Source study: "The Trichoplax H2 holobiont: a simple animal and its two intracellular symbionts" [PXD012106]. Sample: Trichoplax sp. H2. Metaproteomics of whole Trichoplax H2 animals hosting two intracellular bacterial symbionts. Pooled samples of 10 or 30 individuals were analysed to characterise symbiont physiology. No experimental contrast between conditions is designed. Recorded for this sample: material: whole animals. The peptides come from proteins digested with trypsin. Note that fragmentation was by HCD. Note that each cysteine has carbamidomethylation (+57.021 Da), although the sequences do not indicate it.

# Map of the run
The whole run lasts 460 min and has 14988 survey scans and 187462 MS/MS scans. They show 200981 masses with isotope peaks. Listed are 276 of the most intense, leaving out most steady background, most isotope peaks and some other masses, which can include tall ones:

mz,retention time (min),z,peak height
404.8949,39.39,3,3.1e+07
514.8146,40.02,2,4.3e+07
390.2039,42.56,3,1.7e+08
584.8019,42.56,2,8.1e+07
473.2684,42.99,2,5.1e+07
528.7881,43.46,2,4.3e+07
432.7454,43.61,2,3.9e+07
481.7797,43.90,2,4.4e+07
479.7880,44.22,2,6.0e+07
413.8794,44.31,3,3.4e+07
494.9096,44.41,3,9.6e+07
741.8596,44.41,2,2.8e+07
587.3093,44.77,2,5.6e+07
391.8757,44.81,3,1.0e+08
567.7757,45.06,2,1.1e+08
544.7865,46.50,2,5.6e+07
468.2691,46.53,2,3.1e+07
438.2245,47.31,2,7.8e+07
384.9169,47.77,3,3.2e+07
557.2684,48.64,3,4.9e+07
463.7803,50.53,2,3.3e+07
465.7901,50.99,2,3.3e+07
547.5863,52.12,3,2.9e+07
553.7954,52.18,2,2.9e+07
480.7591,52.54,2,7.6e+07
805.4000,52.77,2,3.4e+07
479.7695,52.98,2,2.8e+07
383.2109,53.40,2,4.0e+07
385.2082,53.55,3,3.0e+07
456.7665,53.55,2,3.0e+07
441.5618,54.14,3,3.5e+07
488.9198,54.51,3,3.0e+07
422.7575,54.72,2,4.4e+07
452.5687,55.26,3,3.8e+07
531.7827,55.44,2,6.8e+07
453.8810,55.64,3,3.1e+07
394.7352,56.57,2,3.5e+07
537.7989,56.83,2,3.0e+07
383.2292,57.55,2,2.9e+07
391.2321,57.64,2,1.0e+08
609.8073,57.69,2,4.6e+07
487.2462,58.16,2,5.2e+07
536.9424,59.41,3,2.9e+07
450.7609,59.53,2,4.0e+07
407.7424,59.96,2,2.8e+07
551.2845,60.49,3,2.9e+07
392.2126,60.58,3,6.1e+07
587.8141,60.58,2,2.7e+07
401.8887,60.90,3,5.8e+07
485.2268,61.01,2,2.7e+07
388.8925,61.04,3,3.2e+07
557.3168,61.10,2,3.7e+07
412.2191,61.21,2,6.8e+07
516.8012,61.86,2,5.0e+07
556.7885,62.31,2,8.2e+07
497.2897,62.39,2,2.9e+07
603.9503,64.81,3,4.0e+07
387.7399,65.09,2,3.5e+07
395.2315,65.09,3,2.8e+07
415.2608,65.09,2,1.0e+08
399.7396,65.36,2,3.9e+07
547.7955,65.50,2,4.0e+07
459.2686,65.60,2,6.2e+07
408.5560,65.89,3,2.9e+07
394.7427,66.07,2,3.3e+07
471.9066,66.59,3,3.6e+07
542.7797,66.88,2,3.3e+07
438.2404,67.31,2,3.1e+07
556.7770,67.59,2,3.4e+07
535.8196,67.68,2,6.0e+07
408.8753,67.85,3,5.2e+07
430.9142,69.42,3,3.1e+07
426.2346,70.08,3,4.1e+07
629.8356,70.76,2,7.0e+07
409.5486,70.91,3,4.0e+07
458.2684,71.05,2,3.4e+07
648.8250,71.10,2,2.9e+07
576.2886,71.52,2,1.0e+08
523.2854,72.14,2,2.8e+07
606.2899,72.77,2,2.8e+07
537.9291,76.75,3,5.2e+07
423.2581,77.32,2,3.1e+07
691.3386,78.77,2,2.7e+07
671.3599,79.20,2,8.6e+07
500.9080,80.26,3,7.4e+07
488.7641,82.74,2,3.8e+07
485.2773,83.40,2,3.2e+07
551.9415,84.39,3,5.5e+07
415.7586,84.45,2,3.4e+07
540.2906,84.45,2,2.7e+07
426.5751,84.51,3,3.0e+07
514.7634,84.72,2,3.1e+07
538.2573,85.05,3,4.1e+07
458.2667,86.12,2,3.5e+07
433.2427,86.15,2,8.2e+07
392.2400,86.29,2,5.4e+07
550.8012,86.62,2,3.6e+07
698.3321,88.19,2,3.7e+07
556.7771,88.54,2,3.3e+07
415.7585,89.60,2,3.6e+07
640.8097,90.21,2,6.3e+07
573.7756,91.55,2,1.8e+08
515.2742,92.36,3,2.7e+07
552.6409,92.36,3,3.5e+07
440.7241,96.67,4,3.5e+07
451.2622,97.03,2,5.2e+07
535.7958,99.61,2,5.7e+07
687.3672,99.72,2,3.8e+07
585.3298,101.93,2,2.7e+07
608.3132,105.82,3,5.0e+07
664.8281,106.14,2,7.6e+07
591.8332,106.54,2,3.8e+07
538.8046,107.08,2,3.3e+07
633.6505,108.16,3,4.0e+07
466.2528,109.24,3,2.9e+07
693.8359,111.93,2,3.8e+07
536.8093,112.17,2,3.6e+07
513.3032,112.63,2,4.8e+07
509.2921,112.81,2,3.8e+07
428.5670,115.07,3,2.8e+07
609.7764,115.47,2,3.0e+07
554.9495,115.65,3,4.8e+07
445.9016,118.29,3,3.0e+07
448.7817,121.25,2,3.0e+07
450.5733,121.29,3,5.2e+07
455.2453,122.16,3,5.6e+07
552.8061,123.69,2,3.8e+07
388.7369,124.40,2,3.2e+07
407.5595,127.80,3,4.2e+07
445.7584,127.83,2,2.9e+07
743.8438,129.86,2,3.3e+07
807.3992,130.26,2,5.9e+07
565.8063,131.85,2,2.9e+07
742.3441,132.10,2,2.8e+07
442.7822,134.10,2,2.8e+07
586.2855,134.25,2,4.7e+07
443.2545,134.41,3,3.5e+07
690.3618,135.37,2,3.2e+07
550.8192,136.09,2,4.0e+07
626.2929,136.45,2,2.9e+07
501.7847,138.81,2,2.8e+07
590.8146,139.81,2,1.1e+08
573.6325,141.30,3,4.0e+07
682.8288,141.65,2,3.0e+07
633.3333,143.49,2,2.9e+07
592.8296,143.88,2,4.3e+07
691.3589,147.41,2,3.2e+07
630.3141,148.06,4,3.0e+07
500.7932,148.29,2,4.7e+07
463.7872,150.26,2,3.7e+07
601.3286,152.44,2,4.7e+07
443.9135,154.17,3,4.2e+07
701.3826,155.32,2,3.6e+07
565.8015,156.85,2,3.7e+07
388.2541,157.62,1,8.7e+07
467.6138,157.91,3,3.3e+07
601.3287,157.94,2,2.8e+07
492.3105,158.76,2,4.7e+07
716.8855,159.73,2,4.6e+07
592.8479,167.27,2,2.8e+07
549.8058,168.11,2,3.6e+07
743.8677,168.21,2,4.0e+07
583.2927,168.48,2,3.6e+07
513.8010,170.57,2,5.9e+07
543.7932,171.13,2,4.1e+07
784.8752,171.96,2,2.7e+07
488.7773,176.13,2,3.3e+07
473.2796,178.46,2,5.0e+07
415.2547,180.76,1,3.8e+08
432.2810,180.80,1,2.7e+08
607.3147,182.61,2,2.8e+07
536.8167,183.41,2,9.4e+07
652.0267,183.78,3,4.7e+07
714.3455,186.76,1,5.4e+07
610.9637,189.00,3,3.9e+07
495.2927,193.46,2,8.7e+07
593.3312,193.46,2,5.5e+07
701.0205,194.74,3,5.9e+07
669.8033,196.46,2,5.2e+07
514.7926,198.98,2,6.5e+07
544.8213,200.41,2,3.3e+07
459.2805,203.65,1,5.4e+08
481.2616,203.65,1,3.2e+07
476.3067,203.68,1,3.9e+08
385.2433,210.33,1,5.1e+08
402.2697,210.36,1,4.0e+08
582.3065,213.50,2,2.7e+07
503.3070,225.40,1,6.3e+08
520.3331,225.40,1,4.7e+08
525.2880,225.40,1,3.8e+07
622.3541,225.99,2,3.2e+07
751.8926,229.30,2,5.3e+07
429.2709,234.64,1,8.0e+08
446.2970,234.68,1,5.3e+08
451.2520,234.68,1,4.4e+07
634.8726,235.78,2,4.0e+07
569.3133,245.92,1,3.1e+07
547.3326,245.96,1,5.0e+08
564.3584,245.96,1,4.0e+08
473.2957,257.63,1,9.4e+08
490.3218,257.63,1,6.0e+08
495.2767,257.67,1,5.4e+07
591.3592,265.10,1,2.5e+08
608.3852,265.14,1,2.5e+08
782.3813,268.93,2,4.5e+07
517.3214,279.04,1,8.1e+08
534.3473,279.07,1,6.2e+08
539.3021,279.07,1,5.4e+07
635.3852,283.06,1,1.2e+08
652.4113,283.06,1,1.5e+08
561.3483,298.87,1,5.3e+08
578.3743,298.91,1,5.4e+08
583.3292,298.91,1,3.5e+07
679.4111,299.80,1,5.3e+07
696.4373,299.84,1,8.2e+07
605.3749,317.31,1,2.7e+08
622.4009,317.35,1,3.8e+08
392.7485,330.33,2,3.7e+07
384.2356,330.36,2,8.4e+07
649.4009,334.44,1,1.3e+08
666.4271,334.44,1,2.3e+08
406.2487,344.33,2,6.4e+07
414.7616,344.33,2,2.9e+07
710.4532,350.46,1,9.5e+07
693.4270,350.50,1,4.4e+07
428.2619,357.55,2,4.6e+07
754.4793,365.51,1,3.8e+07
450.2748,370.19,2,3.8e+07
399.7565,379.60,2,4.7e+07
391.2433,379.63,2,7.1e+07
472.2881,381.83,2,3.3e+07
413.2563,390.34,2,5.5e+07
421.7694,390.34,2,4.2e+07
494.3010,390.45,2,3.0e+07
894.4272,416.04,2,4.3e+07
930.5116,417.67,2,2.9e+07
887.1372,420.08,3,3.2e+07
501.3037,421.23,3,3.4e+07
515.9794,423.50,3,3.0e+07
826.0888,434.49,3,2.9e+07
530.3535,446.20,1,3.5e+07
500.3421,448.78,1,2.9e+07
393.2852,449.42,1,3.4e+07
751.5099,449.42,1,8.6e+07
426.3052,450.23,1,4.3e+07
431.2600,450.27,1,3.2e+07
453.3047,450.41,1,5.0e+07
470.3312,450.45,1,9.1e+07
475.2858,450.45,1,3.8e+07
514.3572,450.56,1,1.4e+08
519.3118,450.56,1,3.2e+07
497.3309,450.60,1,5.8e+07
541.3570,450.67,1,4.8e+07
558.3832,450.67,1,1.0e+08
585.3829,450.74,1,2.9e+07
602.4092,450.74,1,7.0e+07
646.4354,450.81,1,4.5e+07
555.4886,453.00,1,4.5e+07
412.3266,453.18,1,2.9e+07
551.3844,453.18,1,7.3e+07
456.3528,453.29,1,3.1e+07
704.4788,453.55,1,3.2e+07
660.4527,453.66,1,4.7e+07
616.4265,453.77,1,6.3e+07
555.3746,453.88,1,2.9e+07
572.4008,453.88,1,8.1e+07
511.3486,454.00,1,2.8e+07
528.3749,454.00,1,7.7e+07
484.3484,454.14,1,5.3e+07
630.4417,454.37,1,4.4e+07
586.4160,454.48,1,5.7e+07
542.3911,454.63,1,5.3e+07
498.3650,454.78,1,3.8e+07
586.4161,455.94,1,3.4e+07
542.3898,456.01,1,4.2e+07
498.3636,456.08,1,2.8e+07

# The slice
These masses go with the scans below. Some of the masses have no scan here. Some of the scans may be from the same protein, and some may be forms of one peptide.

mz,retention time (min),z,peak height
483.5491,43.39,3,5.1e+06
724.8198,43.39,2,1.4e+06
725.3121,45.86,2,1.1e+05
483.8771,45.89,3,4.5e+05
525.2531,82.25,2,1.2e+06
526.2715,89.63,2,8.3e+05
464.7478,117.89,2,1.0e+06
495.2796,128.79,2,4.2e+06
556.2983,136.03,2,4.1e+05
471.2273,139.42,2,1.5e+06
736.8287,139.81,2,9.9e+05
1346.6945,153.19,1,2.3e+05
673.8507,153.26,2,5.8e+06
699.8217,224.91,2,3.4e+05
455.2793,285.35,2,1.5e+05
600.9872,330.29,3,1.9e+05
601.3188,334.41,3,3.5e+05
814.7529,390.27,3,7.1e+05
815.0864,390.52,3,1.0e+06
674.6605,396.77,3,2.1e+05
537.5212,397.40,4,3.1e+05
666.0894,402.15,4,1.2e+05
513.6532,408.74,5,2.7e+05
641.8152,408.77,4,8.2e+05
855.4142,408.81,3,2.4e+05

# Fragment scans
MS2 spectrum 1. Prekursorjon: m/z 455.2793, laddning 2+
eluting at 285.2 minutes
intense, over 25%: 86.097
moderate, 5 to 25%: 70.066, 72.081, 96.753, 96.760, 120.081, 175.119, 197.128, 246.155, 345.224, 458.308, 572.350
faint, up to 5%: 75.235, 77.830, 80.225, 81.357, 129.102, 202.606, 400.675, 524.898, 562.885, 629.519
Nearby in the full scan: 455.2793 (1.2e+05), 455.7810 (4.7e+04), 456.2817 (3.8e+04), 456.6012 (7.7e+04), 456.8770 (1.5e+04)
Sequences that fit:
#1 KGIPEPLR: less likely, 35%
Source protein: Rab-GAP TBC domain-containing protein (TRIADDRAFT_21193, B3RNJ2, Trichoplax adhaerens), if the peptide is right
Labelled peaks:
86.097  L/I immonium
175.119  y1
70.066  P immonium

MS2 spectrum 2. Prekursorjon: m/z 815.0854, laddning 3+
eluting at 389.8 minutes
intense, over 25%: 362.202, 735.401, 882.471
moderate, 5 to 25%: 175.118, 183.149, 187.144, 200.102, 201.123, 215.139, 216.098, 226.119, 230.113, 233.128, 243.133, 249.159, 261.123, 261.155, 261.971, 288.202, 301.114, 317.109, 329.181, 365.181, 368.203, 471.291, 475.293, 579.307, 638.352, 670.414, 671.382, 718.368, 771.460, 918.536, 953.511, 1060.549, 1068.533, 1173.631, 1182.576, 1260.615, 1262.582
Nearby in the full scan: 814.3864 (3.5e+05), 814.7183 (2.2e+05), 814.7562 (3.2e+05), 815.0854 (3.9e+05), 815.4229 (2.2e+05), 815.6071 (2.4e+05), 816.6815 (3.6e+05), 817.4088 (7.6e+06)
Sequences that fit:
#1 KVLESLTSSDLSNDAFPYLTNK as its M+1 isotope: almost certain, 99%
Source protein: Sarcosine dehydrogenase, mitochondrial (TRIADDRAFT_53512, B3RPF1, Trichoplax adhaerens)
Labelled peaks:
735.401  y6
882.471  y7
362.202  y3
1060.549  b10
201.123  internal SL
953.511  y8
261.155  y2
368.203  y6++
670.414  b6
261.123  internal PY
216.098  internal TN
317.109  internal SND
718.368  y6-NH3
1173.631  b11
1182.576  y10
233.128  internal PY-CO
771.460  b7
215.139  internal LT
1068.533  y9
301.114  internal NDA
638.352  y5
187.144  internal LT-CO
243.133  internal LE
329.181  internal LTN

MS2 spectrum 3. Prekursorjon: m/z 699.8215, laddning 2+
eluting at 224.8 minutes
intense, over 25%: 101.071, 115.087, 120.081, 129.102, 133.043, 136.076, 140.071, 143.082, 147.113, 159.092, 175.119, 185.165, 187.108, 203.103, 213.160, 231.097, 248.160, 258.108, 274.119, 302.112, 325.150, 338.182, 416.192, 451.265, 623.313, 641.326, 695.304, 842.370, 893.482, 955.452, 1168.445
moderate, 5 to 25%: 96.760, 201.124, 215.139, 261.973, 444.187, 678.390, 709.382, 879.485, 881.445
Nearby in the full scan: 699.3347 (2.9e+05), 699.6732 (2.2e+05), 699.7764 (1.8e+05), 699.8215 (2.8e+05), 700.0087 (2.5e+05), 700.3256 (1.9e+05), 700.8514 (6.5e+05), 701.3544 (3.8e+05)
Sequences that fit:
#1 AADWIFSNDMTK: almost certain, 99%
Source protein: Sarcosine dehydrogenase, mitochondrial (TRIADDRAFT_53512, B3RPF1, Trichoplax adhaerens)
Labelled peaks:
842.370  y7
159.092  W immonium
147.113  y1
129.102  y1-H2O
955.452  y8
416.192  a4
258.108  b3
120.081  F immonium
248.160  y2
143.082  b2
115.087  a2
695.304  y6
444.187  b4

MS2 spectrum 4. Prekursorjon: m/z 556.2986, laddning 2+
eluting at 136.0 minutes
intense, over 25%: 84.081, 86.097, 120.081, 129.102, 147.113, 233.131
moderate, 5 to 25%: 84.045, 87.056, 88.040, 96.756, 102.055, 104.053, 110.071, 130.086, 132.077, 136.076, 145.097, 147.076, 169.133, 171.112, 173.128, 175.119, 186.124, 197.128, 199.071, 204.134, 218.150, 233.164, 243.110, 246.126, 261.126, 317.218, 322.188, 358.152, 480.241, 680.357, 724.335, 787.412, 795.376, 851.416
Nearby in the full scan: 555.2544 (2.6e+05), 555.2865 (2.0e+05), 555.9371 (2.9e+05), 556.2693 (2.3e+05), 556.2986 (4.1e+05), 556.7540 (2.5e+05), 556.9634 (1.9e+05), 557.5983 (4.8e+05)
Sequences that fit:
#1 RSDFAFALGK: highly likely, 90%
Source protein: Sarcosine dehydrogenase, mitochondrial (TRIADDRAFT_53512, B3RPF1, Trichoplax adhaerens)
Labelled peaks:
86.097  L/I immonium
129.102  y1-H2O
120.081  F immonium
84.081  K-NH3 immonium
147.113  y1
204.134  y2
130.086  y1-NH3
795.376  b7
317.218  y3
186.124  y2-H2O
724.335  b6
88.040  D immonium

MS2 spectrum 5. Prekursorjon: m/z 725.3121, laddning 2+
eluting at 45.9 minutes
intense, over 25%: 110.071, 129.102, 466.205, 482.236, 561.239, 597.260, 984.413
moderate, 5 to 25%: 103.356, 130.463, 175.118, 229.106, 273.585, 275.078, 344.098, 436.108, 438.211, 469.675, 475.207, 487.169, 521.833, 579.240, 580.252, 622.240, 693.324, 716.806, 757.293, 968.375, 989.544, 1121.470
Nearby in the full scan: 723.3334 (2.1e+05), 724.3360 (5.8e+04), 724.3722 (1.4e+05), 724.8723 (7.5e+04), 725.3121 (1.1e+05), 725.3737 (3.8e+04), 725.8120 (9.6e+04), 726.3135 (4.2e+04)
Sequences that fit:
#1 AGAEHNICN[Deamidated]SGYR: almost certain, 99%
Source protein: Sarcosine dehydrogenase, mitochondrial (TRIADDRAFT_53512, B3RPF1, Trichoplax adhaerens)
Labelled peaks:
482.236  y4
984.413  y8
561.239  y9++
597.260  y5
110.071  H immonium
466.205  b5
757.293  y6
693.324  b7
175.118  y1
716.806  parent-NH3++
968.375  b9
1121.470  y9
580.252  b6
579.240  y5-H2O
438.211  a5

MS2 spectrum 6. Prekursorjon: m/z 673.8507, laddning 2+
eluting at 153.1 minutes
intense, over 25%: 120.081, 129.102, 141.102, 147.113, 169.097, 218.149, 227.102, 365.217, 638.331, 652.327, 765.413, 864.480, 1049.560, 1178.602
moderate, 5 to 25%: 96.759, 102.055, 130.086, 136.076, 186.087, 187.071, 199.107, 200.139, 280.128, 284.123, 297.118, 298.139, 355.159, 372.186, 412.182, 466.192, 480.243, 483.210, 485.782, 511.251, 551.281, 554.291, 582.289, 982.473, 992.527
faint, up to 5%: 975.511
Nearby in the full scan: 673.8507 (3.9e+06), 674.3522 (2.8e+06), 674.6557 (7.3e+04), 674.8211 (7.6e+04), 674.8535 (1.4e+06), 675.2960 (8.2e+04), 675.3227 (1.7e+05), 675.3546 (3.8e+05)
Sequences that fit:
#1 APEGQVITADFAK: almost certain, 99%
Source protein: Sarcosine dehydrogenase, mitochondrial (TRIADDRAFT_53512, B3RPF1, Trichoplax adhaerens)
Labelled peaks:
141.102  a2
169.097  b2
765.413  y7
1049.560  y10
864.480  y8
227.102  internal PE
652.327  y6
638.331  y12++
365.217  y3
147.113  y1
120.081  F immonium
129.102  y1-H2O
218.149  y2
1178.602  y11
412.182  internal PEGQ
199.107  internal PE-CO
298.139  b3
284.123  internal PEG
130.086  y1-NH3
551.281  y5
582.289  b6
982.473  b10
102.055  E immonium
280.128  b3-H2O
480.243  y4
511.251  internal PEGQV
200.139  y2-H2O
355.159  b4
187.071  internal EG
186.087  internal GQ
554.291  a6
466.192  b5-NH3
975.511  y9-NH3

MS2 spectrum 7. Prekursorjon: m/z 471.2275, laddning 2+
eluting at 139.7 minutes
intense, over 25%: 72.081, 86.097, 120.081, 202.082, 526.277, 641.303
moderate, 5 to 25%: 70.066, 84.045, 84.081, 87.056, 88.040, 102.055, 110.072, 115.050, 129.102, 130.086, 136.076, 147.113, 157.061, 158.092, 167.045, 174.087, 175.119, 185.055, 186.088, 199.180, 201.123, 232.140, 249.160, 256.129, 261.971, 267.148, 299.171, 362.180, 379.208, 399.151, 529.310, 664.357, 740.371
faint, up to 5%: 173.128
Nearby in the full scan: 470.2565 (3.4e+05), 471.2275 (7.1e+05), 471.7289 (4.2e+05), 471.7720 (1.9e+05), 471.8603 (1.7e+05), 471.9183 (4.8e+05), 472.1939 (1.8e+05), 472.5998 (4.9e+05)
Sequences that fit:
#1 SNVDFFGR: almost certain, 99%
Source protein: Sarcosine dehydrogenase, mitochondrial (TRIADDRAFT_53512, B3RPF1, Trichoplax adhaerens)
Labelled peaks:
202.082  b2
72.081  V immonium
526.277  y4
120.081  F immonium
641.303  y5
379.208  y3
185.055  b2-NH3
175.119  y1
158.092  y1-NH3
232.140  y2
740.371  y6
174.087  a2
88.040  D immonium
362.180  y3-NH3
399.151  b4-NH3
87.056  N immonium

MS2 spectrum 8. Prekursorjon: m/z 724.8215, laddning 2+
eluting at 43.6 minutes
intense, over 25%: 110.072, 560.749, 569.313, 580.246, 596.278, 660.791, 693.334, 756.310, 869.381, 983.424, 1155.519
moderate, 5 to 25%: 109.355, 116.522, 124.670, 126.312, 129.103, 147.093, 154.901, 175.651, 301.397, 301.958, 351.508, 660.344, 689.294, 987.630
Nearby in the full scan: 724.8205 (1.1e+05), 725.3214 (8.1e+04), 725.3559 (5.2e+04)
Compared with scan 5, the neutral mass is about 0.98 Da lighter. Shared peaks include scan 5's b6 and b7. Shifted by that mass, divided by the ion's charge: that scan's y5 to 596.278, y6 to 756.310, y8 to 983.424, y9++ to 560.749.
Sequences that fit:
#1 AGAEHNICNSGYR: almost certain, 99%
Source protein: Sarcosine dehydrogenase, mitochondrial (TRIADDRAFT_53512, B3RPF1, Trichoplax adhaerens)
Labelled peaks:
560.749  y9++
983.424  y8
869.381  y7
660.791  y11++
596.278  y5
756.310  y6
580.246  b6
693.334  b7
110.072  H immonium
689.294  y12++

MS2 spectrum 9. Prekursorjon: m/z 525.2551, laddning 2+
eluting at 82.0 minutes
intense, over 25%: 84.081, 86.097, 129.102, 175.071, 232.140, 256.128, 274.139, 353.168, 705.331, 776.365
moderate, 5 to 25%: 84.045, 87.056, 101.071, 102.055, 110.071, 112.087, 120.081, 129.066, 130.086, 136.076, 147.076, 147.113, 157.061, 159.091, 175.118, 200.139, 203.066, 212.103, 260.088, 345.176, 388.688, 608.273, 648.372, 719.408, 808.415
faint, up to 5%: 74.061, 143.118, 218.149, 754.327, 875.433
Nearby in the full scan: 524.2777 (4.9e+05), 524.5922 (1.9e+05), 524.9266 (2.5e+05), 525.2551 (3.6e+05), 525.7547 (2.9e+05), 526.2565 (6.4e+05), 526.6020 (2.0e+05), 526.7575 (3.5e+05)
Sequences that fit:
#1 SSVAPNFDGR: almost certain, 99%
Source protein: Sarcosine dehydrogenase, mitochondrial (TRIADDRAFT_53512, B3RPF1, Trichoplax adhaerens)
Labelled peaks:
705.331  y6
256.128  b3-H2O
353.168  y6++
274.139  b3
232.140  y2
175.071  b2
776.365  y7
175.118  y1
157.061  b2-H2O
608.273  y5
147.076  a2
212.103  internal PN
345.176  b4
87.056  N immonium
388.688  y7++
112.087  R-NH3 immonium
120.081  F immonium
875.433  y8

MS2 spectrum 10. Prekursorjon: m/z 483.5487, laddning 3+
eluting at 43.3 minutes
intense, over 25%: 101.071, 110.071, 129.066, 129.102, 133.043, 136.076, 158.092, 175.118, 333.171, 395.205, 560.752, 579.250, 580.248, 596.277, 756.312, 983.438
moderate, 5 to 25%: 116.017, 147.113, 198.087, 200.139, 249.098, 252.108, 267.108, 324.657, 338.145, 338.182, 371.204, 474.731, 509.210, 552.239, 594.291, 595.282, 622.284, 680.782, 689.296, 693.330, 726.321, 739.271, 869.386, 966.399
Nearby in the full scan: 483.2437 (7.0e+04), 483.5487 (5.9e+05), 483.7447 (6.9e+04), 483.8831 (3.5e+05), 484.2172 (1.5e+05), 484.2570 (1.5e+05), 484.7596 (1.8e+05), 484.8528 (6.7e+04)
The same neutral mass as scan 8, at another charge and at about the same time. Recurring here: scan 8's b6, b7, y5, y6, y7, y8, y9++ and y12++.
Sequences that fit:
#1 AGAEHNICNSGYR: almost certain, 99%
Source protein: Sarcosine dehydrogenase, mitochondrial (TRIADDRAFT_53512, B3RPF1, Trichoplax adhaerens)
Labelled peaks:
110.071  H immonium
596.277  y5
175.118  y1
129.066  b2
133.043  C(cam) immonium
395.205  y3
101.071  a2
756.312  y6
580.248  b6
136.076  Y immonium
983.438  y8
579.250  y5-NH3
560.752  y9++
158.092  y1-NH3
689.296  y12++
869.386  y7
693.330  b7
252.108  internal HN
267.108  internal EH
680.782  y12-NH3++
552.239  y9-NH3++
966.399  y8-NH3
249.098  internal EH-H2O
739.271  y6-NH3
338.182  y2
338.145  internal AEH

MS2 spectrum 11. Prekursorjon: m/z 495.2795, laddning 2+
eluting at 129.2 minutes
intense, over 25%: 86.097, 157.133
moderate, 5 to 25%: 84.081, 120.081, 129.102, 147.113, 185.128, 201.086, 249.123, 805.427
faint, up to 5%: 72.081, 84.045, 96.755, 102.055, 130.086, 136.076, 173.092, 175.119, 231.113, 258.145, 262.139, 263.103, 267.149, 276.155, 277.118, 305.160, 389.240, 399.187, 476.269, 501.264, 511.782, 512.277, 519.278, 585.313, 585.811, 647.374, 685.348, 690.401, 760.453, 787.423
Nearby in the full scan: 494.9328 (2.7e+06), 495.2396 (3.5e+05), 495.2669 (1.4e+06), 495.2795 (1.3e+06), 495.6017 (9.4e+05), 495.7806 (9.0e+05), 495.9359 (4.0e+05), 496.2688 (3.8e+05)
Sequences that fit:
#1 AIDTLSLEK: almost certain, 99%
Source protein: Sarcosine dehydrogenase, mitochondrial (TRIADDRAFT_53512, B3RPF1, Trichoplax adhaerens)
Labelled peaks:
86.097  L/I immonium
157.133  a2
185.128  b2
129.102  y1-H2O
84.081  K-NH3 immonium
147.113  y1
805.427  y7
130.086  y1-NH3
690.401  y6
476.269  y4
102.055  E immonium
276.155  y2
258.145  y2-H2O
84.045  E-H2O immonium
787.423  y7-H2O
389.240  y3

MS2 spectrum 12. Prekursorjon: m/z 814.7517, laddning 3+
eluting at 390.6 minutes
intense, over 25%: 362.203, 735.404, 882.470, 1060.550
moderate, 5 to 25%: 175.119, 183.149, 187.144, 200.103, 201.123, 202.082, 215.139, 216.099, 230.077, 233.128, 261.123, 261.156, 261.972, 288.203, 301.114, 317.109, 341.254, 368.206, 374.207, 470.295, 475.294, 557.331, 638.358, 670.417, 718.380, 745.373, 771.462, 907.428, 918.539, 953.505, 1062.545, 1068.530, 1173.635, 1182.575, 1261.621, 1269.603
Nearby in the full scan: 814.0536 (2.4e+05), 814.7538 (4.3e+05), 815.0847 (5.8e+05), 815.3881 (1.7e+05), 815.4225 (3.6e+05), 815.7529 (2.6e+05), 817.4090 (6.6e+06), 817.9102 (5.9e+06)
Sequences that fit:
#1 KVLESLTSSDLSNDAFPYLTNK: almost certain, 99%
Source protein: Sarcosine dehydrogenase, mitochondrial (TRIADDRAFT_53512, B3RPF1, Trichoplax adhaerens)
Labelled peaks:
735.404  y6
882.470  y7
1060.550  b10
362.203  y3
953.505  y8
368.206  y6++
261.156  y2
201.123  internal SL
261.123  internal PY
475.294  y4
233.128  internal PY-CO
771.462  b7
670.417  b6
1173.635  b11
470.295  b4
1269.603  y11
1068.530  y9
317.109  internal SND
638.358  y5
374.207  internal PYL
301.114  internal NDA
1182.575  y10
216.099  internal TN
718.380  y6-NH3
230.077  internal ND
187.144  internal LT-CO
341.254  b3
215.139  internal LT
745.373  b14++
202.082  internal SN
557.331  b5

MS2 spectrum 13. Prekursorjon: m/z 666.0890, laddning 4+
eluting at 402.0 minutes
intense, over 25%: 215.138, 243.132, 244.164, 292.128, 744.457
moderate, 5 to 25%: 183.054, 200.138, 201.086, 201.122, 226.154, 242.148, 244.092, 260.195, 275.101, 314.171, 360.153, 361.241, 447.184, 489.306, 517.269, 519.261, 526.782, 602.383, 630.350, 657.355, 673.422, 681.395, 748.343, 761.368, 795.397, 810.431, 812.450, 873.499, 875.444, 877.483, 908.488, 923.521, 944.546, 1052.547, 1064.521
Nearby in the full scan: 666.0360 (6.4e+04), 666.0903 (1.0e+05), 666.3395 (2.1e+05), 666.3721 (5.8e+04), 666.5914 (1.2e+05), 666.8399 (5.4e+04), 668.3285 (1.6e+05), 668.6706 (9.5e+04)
Sequences that fit:
#1 YQIESIGNKFDANIHLQSPFDPK: about even, 60%
Source protein: Sarcosine dehydrogenase, mitochondrial (TRIADDRAFT_53512, B3RPF1, Trichoplax adhaerens), if the peptide is right
Labelled peaks:
244.164  y2
292.128  b2
226.154  y2-H2O
360.153  internal PFD
275.101  b2-NH3
517.269  b9++
Further peaks fit a co-eluting peptide: LEAAKPALEEAEAALQTIK/3 at m/z 666.04, with b2 243.132, y2 260.195, b3 314.171, y4 489.306, y5 602.383, y6 673.422, b7 681.395, y7 744.457, y8 873.499, b9 923.521, y9 944.546

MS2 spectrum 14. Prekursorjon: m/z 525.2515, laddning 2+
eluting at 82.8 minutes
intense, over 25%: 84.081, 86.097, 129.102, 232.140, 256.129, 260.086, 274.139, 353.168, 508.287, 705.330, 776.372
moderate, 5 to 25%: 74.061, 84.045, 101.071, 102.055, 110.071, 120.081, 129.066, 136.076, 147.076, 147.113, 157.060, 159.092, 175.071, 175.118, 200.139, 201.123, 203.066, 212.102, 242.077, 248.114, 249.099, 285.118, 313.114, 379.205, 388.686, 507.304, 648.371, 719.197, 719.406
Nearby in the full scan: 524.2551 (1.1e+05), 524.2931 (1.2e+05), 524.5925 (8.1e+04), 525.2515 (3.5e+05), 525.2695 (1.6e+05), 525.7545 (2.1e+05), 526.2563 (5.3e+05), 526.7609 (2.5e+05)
The same precursor as scan 9. The peaks in common include scan 9's b2, b3, y1, y2, y6, y6++, y7 and y7++.
Sequences that fit:
#1 SSVAPNFDGR: highly likely, 90%
Source protein: Sarcosine dehydrogenase, mitochondrial (TRIADDRAFT_53512, B3RPF1, Trichoplax adhaerens)
Labelled peaks:
705.330  y6
256.129  b3-H2O
353.168  y6++
274.139  b3
232.140  y2
776.372  y7
175.071  b2
175.118  y1
157.060  b2-H2O
212.102  internal PN
388.686  y7++
120.081  F immonium
147.076  a2

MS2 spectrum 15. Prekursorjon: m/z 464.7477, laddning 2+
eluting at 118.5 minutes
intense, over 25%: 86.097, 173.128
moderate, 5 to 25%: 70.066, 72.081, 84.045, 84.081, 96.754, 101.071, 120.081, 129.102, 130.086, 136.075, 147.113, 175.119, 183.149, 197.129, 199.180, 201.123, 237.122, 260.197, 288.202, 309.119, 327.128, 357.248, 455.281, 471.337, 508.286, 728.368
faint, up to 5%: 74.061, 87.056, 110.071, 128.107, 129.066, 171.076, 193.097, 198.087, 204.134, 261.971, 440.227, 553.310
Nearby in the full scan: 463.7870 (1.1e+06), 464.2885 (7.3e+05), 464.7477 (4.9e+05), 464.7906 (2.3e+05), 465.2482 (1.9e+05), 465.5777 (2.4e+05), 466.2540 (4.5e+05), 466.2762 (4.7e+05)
Sequences that fit:
#1 SIGYGYIR: almost certain, 99%
Source protein: Sarcosine dehydrogenase, mitochondrial (TRIADDRAFT_53512, B3RPF1, Trichoplax adhaerens)
Labelled peaks:
173.128  a2
86.097  L/I immonium
728.368  y6
136.075  Y immonium
201.123  b2
175.119  y1
508.286  y4
288.202  y2

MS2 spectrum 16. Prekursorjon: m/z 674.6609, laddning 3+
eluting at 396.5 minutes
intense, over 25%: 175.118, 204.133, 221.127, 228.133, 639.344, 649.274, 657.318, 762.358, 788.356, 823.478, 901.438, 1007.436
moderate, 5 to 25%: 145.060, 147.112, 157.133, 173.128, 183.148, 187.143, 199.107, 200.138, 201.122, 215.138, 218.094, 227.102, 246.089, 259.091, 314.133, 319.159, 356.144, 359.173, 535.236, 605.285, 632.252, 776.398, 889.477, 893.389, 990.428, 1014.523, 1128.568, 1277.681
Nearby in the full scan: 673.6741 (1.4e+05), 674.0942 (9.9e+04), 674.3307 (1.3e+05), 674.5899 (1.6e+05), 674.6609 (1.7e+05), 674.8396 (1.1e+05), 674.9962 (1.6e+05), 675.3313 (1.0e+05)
Sequences that fit:
#1 KGGIEGDMIINMIDSEDGK: highly likely, 90%
Source protein: Sarcosine dehydrogenase, mitochondrial (TRIADDRAFT_53512, B3RPF1, Trichoplax adhaerens)
Labelled peaks:
901.438  b9
788.356  b8
228.133  internal GGI
204.133  y2
657.318  b7
147.112  y1
535.236  y5
319.159  y3
1128.568  b11
359.173  internal INM
1014.523  b10
632.252  y6-H2O

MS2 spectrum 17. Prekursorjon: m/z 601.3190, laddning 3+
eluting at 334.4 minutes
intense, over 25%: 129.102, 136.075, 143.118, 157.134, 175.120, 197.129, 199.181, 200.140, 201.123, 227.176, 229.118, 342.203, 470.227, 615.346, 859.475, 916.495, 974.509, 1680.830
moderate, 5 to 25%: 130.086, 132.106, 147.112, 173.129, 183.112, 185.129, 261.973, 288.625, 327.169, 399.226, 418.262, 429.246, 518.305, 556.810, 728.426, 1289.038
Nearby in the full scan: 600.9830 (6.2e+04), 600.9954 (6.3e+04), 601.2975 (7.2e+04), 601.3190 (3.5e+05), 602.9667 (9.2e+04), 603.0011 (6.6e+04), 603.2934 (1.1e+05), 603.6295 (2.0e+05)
Sequences that fit:
#1 LIDLSEDVGMLSVQGPK as its M+1 isotope: almost certain, 99%
Source protein: Sarcosine dehydrogenase, mitochondrial (TRIADDRAFT_53512, B3RPF1, Trichoplax adhaerens)
Labelled peaks:
199.181  a2
129.102  y1-H2O
615.346  y6
342.203  b3
916.495  y9
227.176  b2
859.475  y8
130.086  y1-NH3
728.426  y7
429.246  y4
147.112  y1

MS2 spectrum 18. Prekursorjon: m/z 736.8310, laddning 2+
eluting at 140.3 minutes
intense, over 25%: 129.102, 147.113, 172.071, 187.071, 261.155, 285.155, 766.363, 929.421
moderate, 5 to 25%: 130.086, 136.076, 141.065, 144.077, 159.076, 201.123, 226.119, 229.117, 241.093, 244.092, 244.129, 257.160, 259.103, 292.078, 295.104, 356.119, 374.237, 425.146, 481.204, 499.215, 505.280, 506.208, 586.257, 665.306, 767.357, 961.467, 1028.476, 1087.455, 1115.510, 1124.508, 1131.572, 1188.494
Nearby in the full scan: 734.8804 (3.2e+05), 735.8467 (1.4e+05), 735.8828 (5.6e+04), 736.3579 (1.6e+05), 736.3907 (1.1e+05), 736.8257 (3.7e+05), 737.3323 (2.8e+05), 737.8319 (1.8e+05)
Sequences that fit:
#1 ADGNSVYTCMLNK: almost certain, 99%
Source protein: Sarcosine dehydrogenase, mitochondrial (TRIADDRAFT_53512, B3RPF1, Trichoplax adhaerens)
Labelled peaks:
929.421  y7
172.071  internal GN
129.102  y1-H2O
261.155  y2
766.363  y6
187.071  b2
147.113  y1
665.306  y5
1028.476  y8
130.086  y1-NH3
1115.510  y9
374.237  y3
136.076  Y immonium
159.076  a2
506.208  internal TCML
244.129  y2-NH3
241.093  internal GNS-H2O
259.103  internal GNS
144.077  internal GN-CO
425.146  internal YTC
244.092  b3
505.280  y4
292.078  internal CM

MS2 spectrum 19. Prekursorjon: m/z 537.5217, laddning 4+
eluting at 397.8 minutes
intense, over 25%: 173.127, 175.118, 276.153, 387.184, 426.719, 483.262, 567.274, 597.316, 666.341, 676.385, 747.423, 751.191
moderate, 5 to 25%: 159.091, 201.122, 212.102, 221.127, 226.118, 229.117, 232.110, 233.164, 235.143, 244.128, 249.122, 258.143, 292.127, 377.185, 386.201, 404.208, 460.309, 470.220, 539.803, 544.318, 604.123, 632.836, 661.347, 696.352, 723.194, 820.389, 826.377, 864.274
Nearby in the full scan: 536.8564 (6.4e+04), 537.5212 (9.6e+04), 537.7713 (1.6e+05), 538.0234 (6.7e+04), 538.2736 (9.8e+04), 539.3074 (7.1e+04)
Sequences that fit:
#1 KDPFHQVLLDAGCVYQEK: almost certain, 99%
Source protein: Sarcosine dehydrogenase, mitochondrial (TRIADDRAFT_53512, B3RPF1, Trichoplax adhaerens)
Labelled peaks:
567.274  y4
666.341  y5
597.316  b10++
483.262  b8++
276.153  y2
387.184  y3-NH3
426.719  b7++
292.127  internal YQ
244.128  b2
258.143  y2-H2O
201.122  internal LD-CO
539.803  b9++
386.201  y3-H2O
404.208  y3
377.185  b6++
226.118  b2-H2O
632.836  b11++
661.347  b12++
229.117  internal LD
826.377  y6

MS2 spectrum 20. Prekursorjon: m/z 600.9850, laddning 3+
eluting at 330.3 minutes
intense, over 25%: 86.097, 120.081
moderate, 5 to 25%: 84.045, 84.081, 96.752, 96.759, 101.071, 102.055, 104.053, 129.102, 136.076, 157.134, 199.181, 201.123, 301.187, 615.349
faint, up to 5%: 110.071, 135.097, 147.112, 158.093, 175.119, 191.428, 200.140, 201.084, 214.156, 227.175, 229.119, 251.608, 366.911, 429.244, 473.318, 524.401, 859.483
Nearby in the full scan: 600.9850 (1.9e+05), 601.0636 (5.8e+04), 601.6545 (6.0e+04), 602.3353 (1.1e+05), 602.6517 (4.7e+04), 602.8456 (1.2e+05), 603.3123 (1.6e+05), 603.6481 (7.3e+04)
Sequences that fit:
#1 LIDLSEDVGMLSVQGPK: highly likely, 90%
Source protein: Sarcosine dehydrogenase, mitochondrial (TRIADDRAFT_53512, B3RPF1, Trichoplax adhaerens)
Labelled peaks:
86.097  L/I immonium
201.123  internal LS
199.181  a2
129.102  y1-H2O
84.081  K-NH3 immonium
84.045  E-H2O immonium
104.053  M immonium
102.055  E immonium
101.071  Q immonium
301.187  y3
615.349  y6
147.112  y1
859.483  y8
229.119  internal ID
429.244  y4
227.175  b2

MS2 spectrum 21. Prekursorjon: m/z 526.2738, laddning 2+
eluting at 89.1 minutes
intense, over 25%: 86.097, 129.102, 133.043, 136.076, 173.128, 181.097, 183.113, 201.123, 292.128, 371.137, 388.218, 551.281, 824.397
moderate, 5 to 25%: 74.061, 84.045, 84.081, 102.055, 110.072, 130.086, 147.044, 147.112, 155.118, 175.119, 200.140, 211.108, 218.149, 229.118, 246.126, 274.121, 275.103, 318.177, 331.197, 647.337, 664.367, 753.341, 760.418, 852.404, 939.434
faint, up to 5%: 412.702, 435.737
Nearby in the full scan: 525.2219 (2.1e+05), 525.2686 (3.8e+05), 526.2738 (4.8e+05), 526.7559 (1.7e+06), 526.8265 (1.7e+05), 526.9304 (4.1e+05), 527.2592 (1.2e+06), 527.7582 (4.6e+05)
Sequences that fit:
#1 YQIESIGNK: almost certain, 99%
Source protein: Sarcosine dehydrogenase, mitochondrial (TRIADDRAFT_53512, B3RPF1, Trichoplax adhaerens)
Labelled peaks:
86.097  L/I immonium
136.076  Y immonium
129.102  y1-H2O
292.128  b2
147.112  y1
760.418  y7
84.081  K-NH3 immonium
130.086  y1-NH3
318.177  y3
647.337  y6
102.055  E immonium
275.103  b2-NH3
274.121  b2-H2O
84.045  E-H2O immonium
435.737  y8-H2O++
Further peaks fit a co-eluting peptide: EVCIYGPSK/2 at m/z 526.76, with b2 229.118, y3 331.197, y4 388.218, y5 551.281, y6 664.367, y7 824.397

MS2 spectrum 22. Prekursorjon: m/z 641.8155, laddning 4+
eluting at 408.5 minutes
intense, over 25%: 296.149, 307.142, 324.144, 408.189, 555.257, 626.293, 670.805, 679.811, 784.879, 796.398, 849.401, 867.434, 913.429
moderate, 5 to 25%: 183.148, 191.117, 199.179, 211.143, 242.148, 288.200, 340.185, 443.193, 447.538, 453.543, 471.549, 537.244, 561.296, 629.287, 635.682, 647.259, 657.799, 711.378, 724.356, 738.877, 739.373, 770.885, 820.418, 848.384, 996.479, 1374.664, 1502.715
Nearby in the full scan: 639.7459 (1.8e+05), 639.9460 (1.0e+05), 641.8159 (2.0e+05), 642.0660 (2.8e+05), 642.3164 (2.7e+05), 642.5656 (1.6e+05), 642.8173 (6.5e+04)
Sequences that fit:
#1 HWHADIRPEDTPLEAGLAFTCK: almost certain, 99%
Source protein: Sarcosine dehydrogenase, mitochondrial (TRIADDRAFT_53512, B3RPF1, Trichoplax adhaerens)
Labelled peaks:
626.293  y5
324.144  b2
679.811  b11++
555.257  y4
784.879  b13++
796.398  y7
408.189  y3
307.142  y2
913.429  b16++
670.805  b11-H2O++
296.149  a2
849.401  b14++
867.434  y8
739.373  y6
647.259  b5
629.287  b10++
183.148  internal PL-CO
996.479  y9
537.244  y4-H2O
340.185  internal PLE
242.148  internal AGL
443.193  b3-H2O
453.543  b11+++
211.143  internal PL

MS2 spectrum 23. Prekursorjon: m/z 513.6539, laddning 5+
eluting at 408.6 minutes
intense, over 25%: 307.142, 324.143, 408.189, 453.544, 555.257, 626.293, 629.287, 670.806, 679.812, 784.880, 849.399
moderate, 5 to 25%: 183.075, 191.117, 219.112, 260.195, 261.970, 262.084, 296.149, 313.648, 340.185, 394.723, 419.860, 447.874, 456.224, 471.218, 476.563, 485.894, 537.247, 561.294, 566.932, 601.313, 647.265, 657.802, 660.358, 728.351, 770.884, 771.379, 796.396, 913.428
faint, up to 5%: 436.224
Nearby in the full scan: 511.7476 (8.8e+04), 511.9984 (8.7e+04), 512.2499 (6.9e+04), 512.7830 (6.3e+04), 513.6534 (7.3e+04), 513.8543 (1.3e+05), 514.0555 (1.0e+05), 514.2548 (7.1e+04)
Same neutral mass as scan 22, at another charge and at about the same time. Shared peaks include scan 22's b13++, b14++, b16++, y2, y3, y4, y5 and y7.
Sequences that fit:
#1 HWHADIRPEDTPLEAGLAFTCK: almost certain, 99%
Source protein: Sarcosine dehydrogenase, mitochondrial (TRIADDRAFT_53512, B3RPF1, Trichoplax adhaerens)
Labelled peaks:
679.812  b11++
626.293  y5
555.257  y4
784.880  b13++
670.806  b11-H2O++
324.143  b2
408.189  y3
307.142  y2
849.399  b14++
453.544  b11+++
629.287  b10++
340.185  internal PLE
913.428  b16++
296.149  a2
262.084  internal TC
191.117  internal AF-CO
796.396  y7
647.265  b5
485.894  b12+++
537.247  y4-H2O
219.112  internal AF
313.648  y5++
419.860  b10+++

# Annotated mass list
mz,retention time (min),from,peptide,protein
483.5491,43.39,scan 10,AGAEHNICNSGYR,"Sarcosine dehydrogenase, mitochondrial (B3RPF1)"
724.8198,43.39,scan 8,AGAEHNICNSGYR,"Sarcosine dehydrogenase, mitochondrial (B3RPF1)"
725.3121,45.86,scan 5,AGAEHNICN[Deamidated]SGYR,"Sarcosine dehydrogenase, mitochondrial (B3RPF1)"
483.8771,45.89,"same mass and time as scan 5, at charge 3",AGAEHNICN[Deamidated]SGYR,"Sarcosine dehydrogenase, mitochondrial (B3RPF1)"
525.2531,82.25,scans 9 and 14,SSVAPNFDGR,"Sarcosine dehydrogenase, mitochondrial (B3RPF1)"
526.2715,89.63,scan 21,YQIESIGNK,"Sarcosine dehydrogenase, mitochondrial (B3RPF1)"
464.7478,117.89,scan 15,SIGYGYIR,"Sarcosine dehydrogenase, mitochondrial (B3RPF1)"
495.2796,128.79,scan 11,AIDTLSLEK,"Sarcosine dehydrogenase, mitochondrial (B3RPF1)"
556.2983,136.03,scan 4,RSDFAFALGK,"Sarcosine dehydrogenase, mitochondrial (B3RPF1)"
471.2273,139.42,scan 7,SNVDFFGR,"Sarcosine dehydrogenase, mitochondrial (B3RPF1)"
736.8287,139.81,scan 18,ADGNSVYTCMLNK,"Sarcosine dehydrogenase, mitochondrial (B3RPF1)"
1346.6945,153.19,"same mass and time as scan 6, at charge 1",APEGQVITADFAK,"Sarcosine dehydrogenase, mitochondrial (B3RPF1)"
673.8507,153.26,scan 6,APEGQVITADFAK,"Sarcosine dehydrogenase, mitochondrial (B3RPF1)"
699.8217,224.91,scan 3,AADWIFSNDMTK,"Sarcosine dehydrogenase, mitochondrial (B3RPF1)"
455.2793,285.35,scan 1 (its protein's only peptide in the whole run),KGIPEPLR (only a guess),"Rab-GAP TBC domain-containing protein (B3RNJ2), if the peptide is right (rests on one peptide)"
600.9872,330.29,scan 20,LIDLSEDVGMLSVQGPK,"Sarcosine dehydrogenase, mitochondrial (B3RPF1)"
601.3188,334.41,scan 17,LIDLSEDVGMLSVQGPK as its M+1 isotope,"Sarcosine dehydrogenase, mitochondrial (B3RPF1)"
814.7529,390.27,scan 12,KVLESLTSSDLSNDAFPYLTNK,"Sarcosine dehydrogenase, mitochondrial (B3RPF1)"
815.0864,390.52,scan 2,KVLESLTSSDLSNDAFPYLTNK as its M+1 isotope,"Sarcosine dehydrogenase, mitochondrial (B3RPF1)"
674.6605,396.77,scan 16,KGGIEGDMIINMIDSEDGK,"Sarcosine dehydrogenase, mitochondrial (B3RPF1)"
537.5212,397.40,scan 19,KDPFHQVLLDAGCVYQEK,"Sarcosine dehydrogenase, mitochondrial (B3RPF1)"
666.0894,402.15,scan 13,YQIESIGNKFDANIHLQSPFDPK (uncertain),"Sarcosine dehydrogenase, mitochondrial (B3RPF1), if the peptide is right"
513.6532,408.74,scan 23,HWHADIRPEDTPLEAGLAFTCK,"Sarcosine dehydrogenase, mitochondrial (B3RPF1)"
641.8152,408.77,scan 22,HWHADIRPEDTPLEAGLAFTCK,"Sarcosine dehydrogenase, mitochondrial (B3RPF1)"
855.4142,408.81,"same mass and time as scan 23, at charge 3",HWHADIRPEDTPLEAGLAFTCK,"Sarcosine dehydrogenase, mitochondrial (B3RPF1)"

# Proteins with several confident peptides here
- Scans 2, 3, 4, 5, 6, 7, 8, 9, 10, 11, 12, 14, 15, 16, 17, 18, 19, 20, 21, 22 and 23: 15 peptides of Sarcosine dehydrogenase, mitochondrial (TRIADDRAFT_53512, B3RPF1, Trichoplax adhaerens). These scans cover residues 548-565, 653-706, 737-753, 756-777, 818-839, 843-864, 867-874, 918-948 and 952-960 of its 983 residues. Scan 13 may belong here too.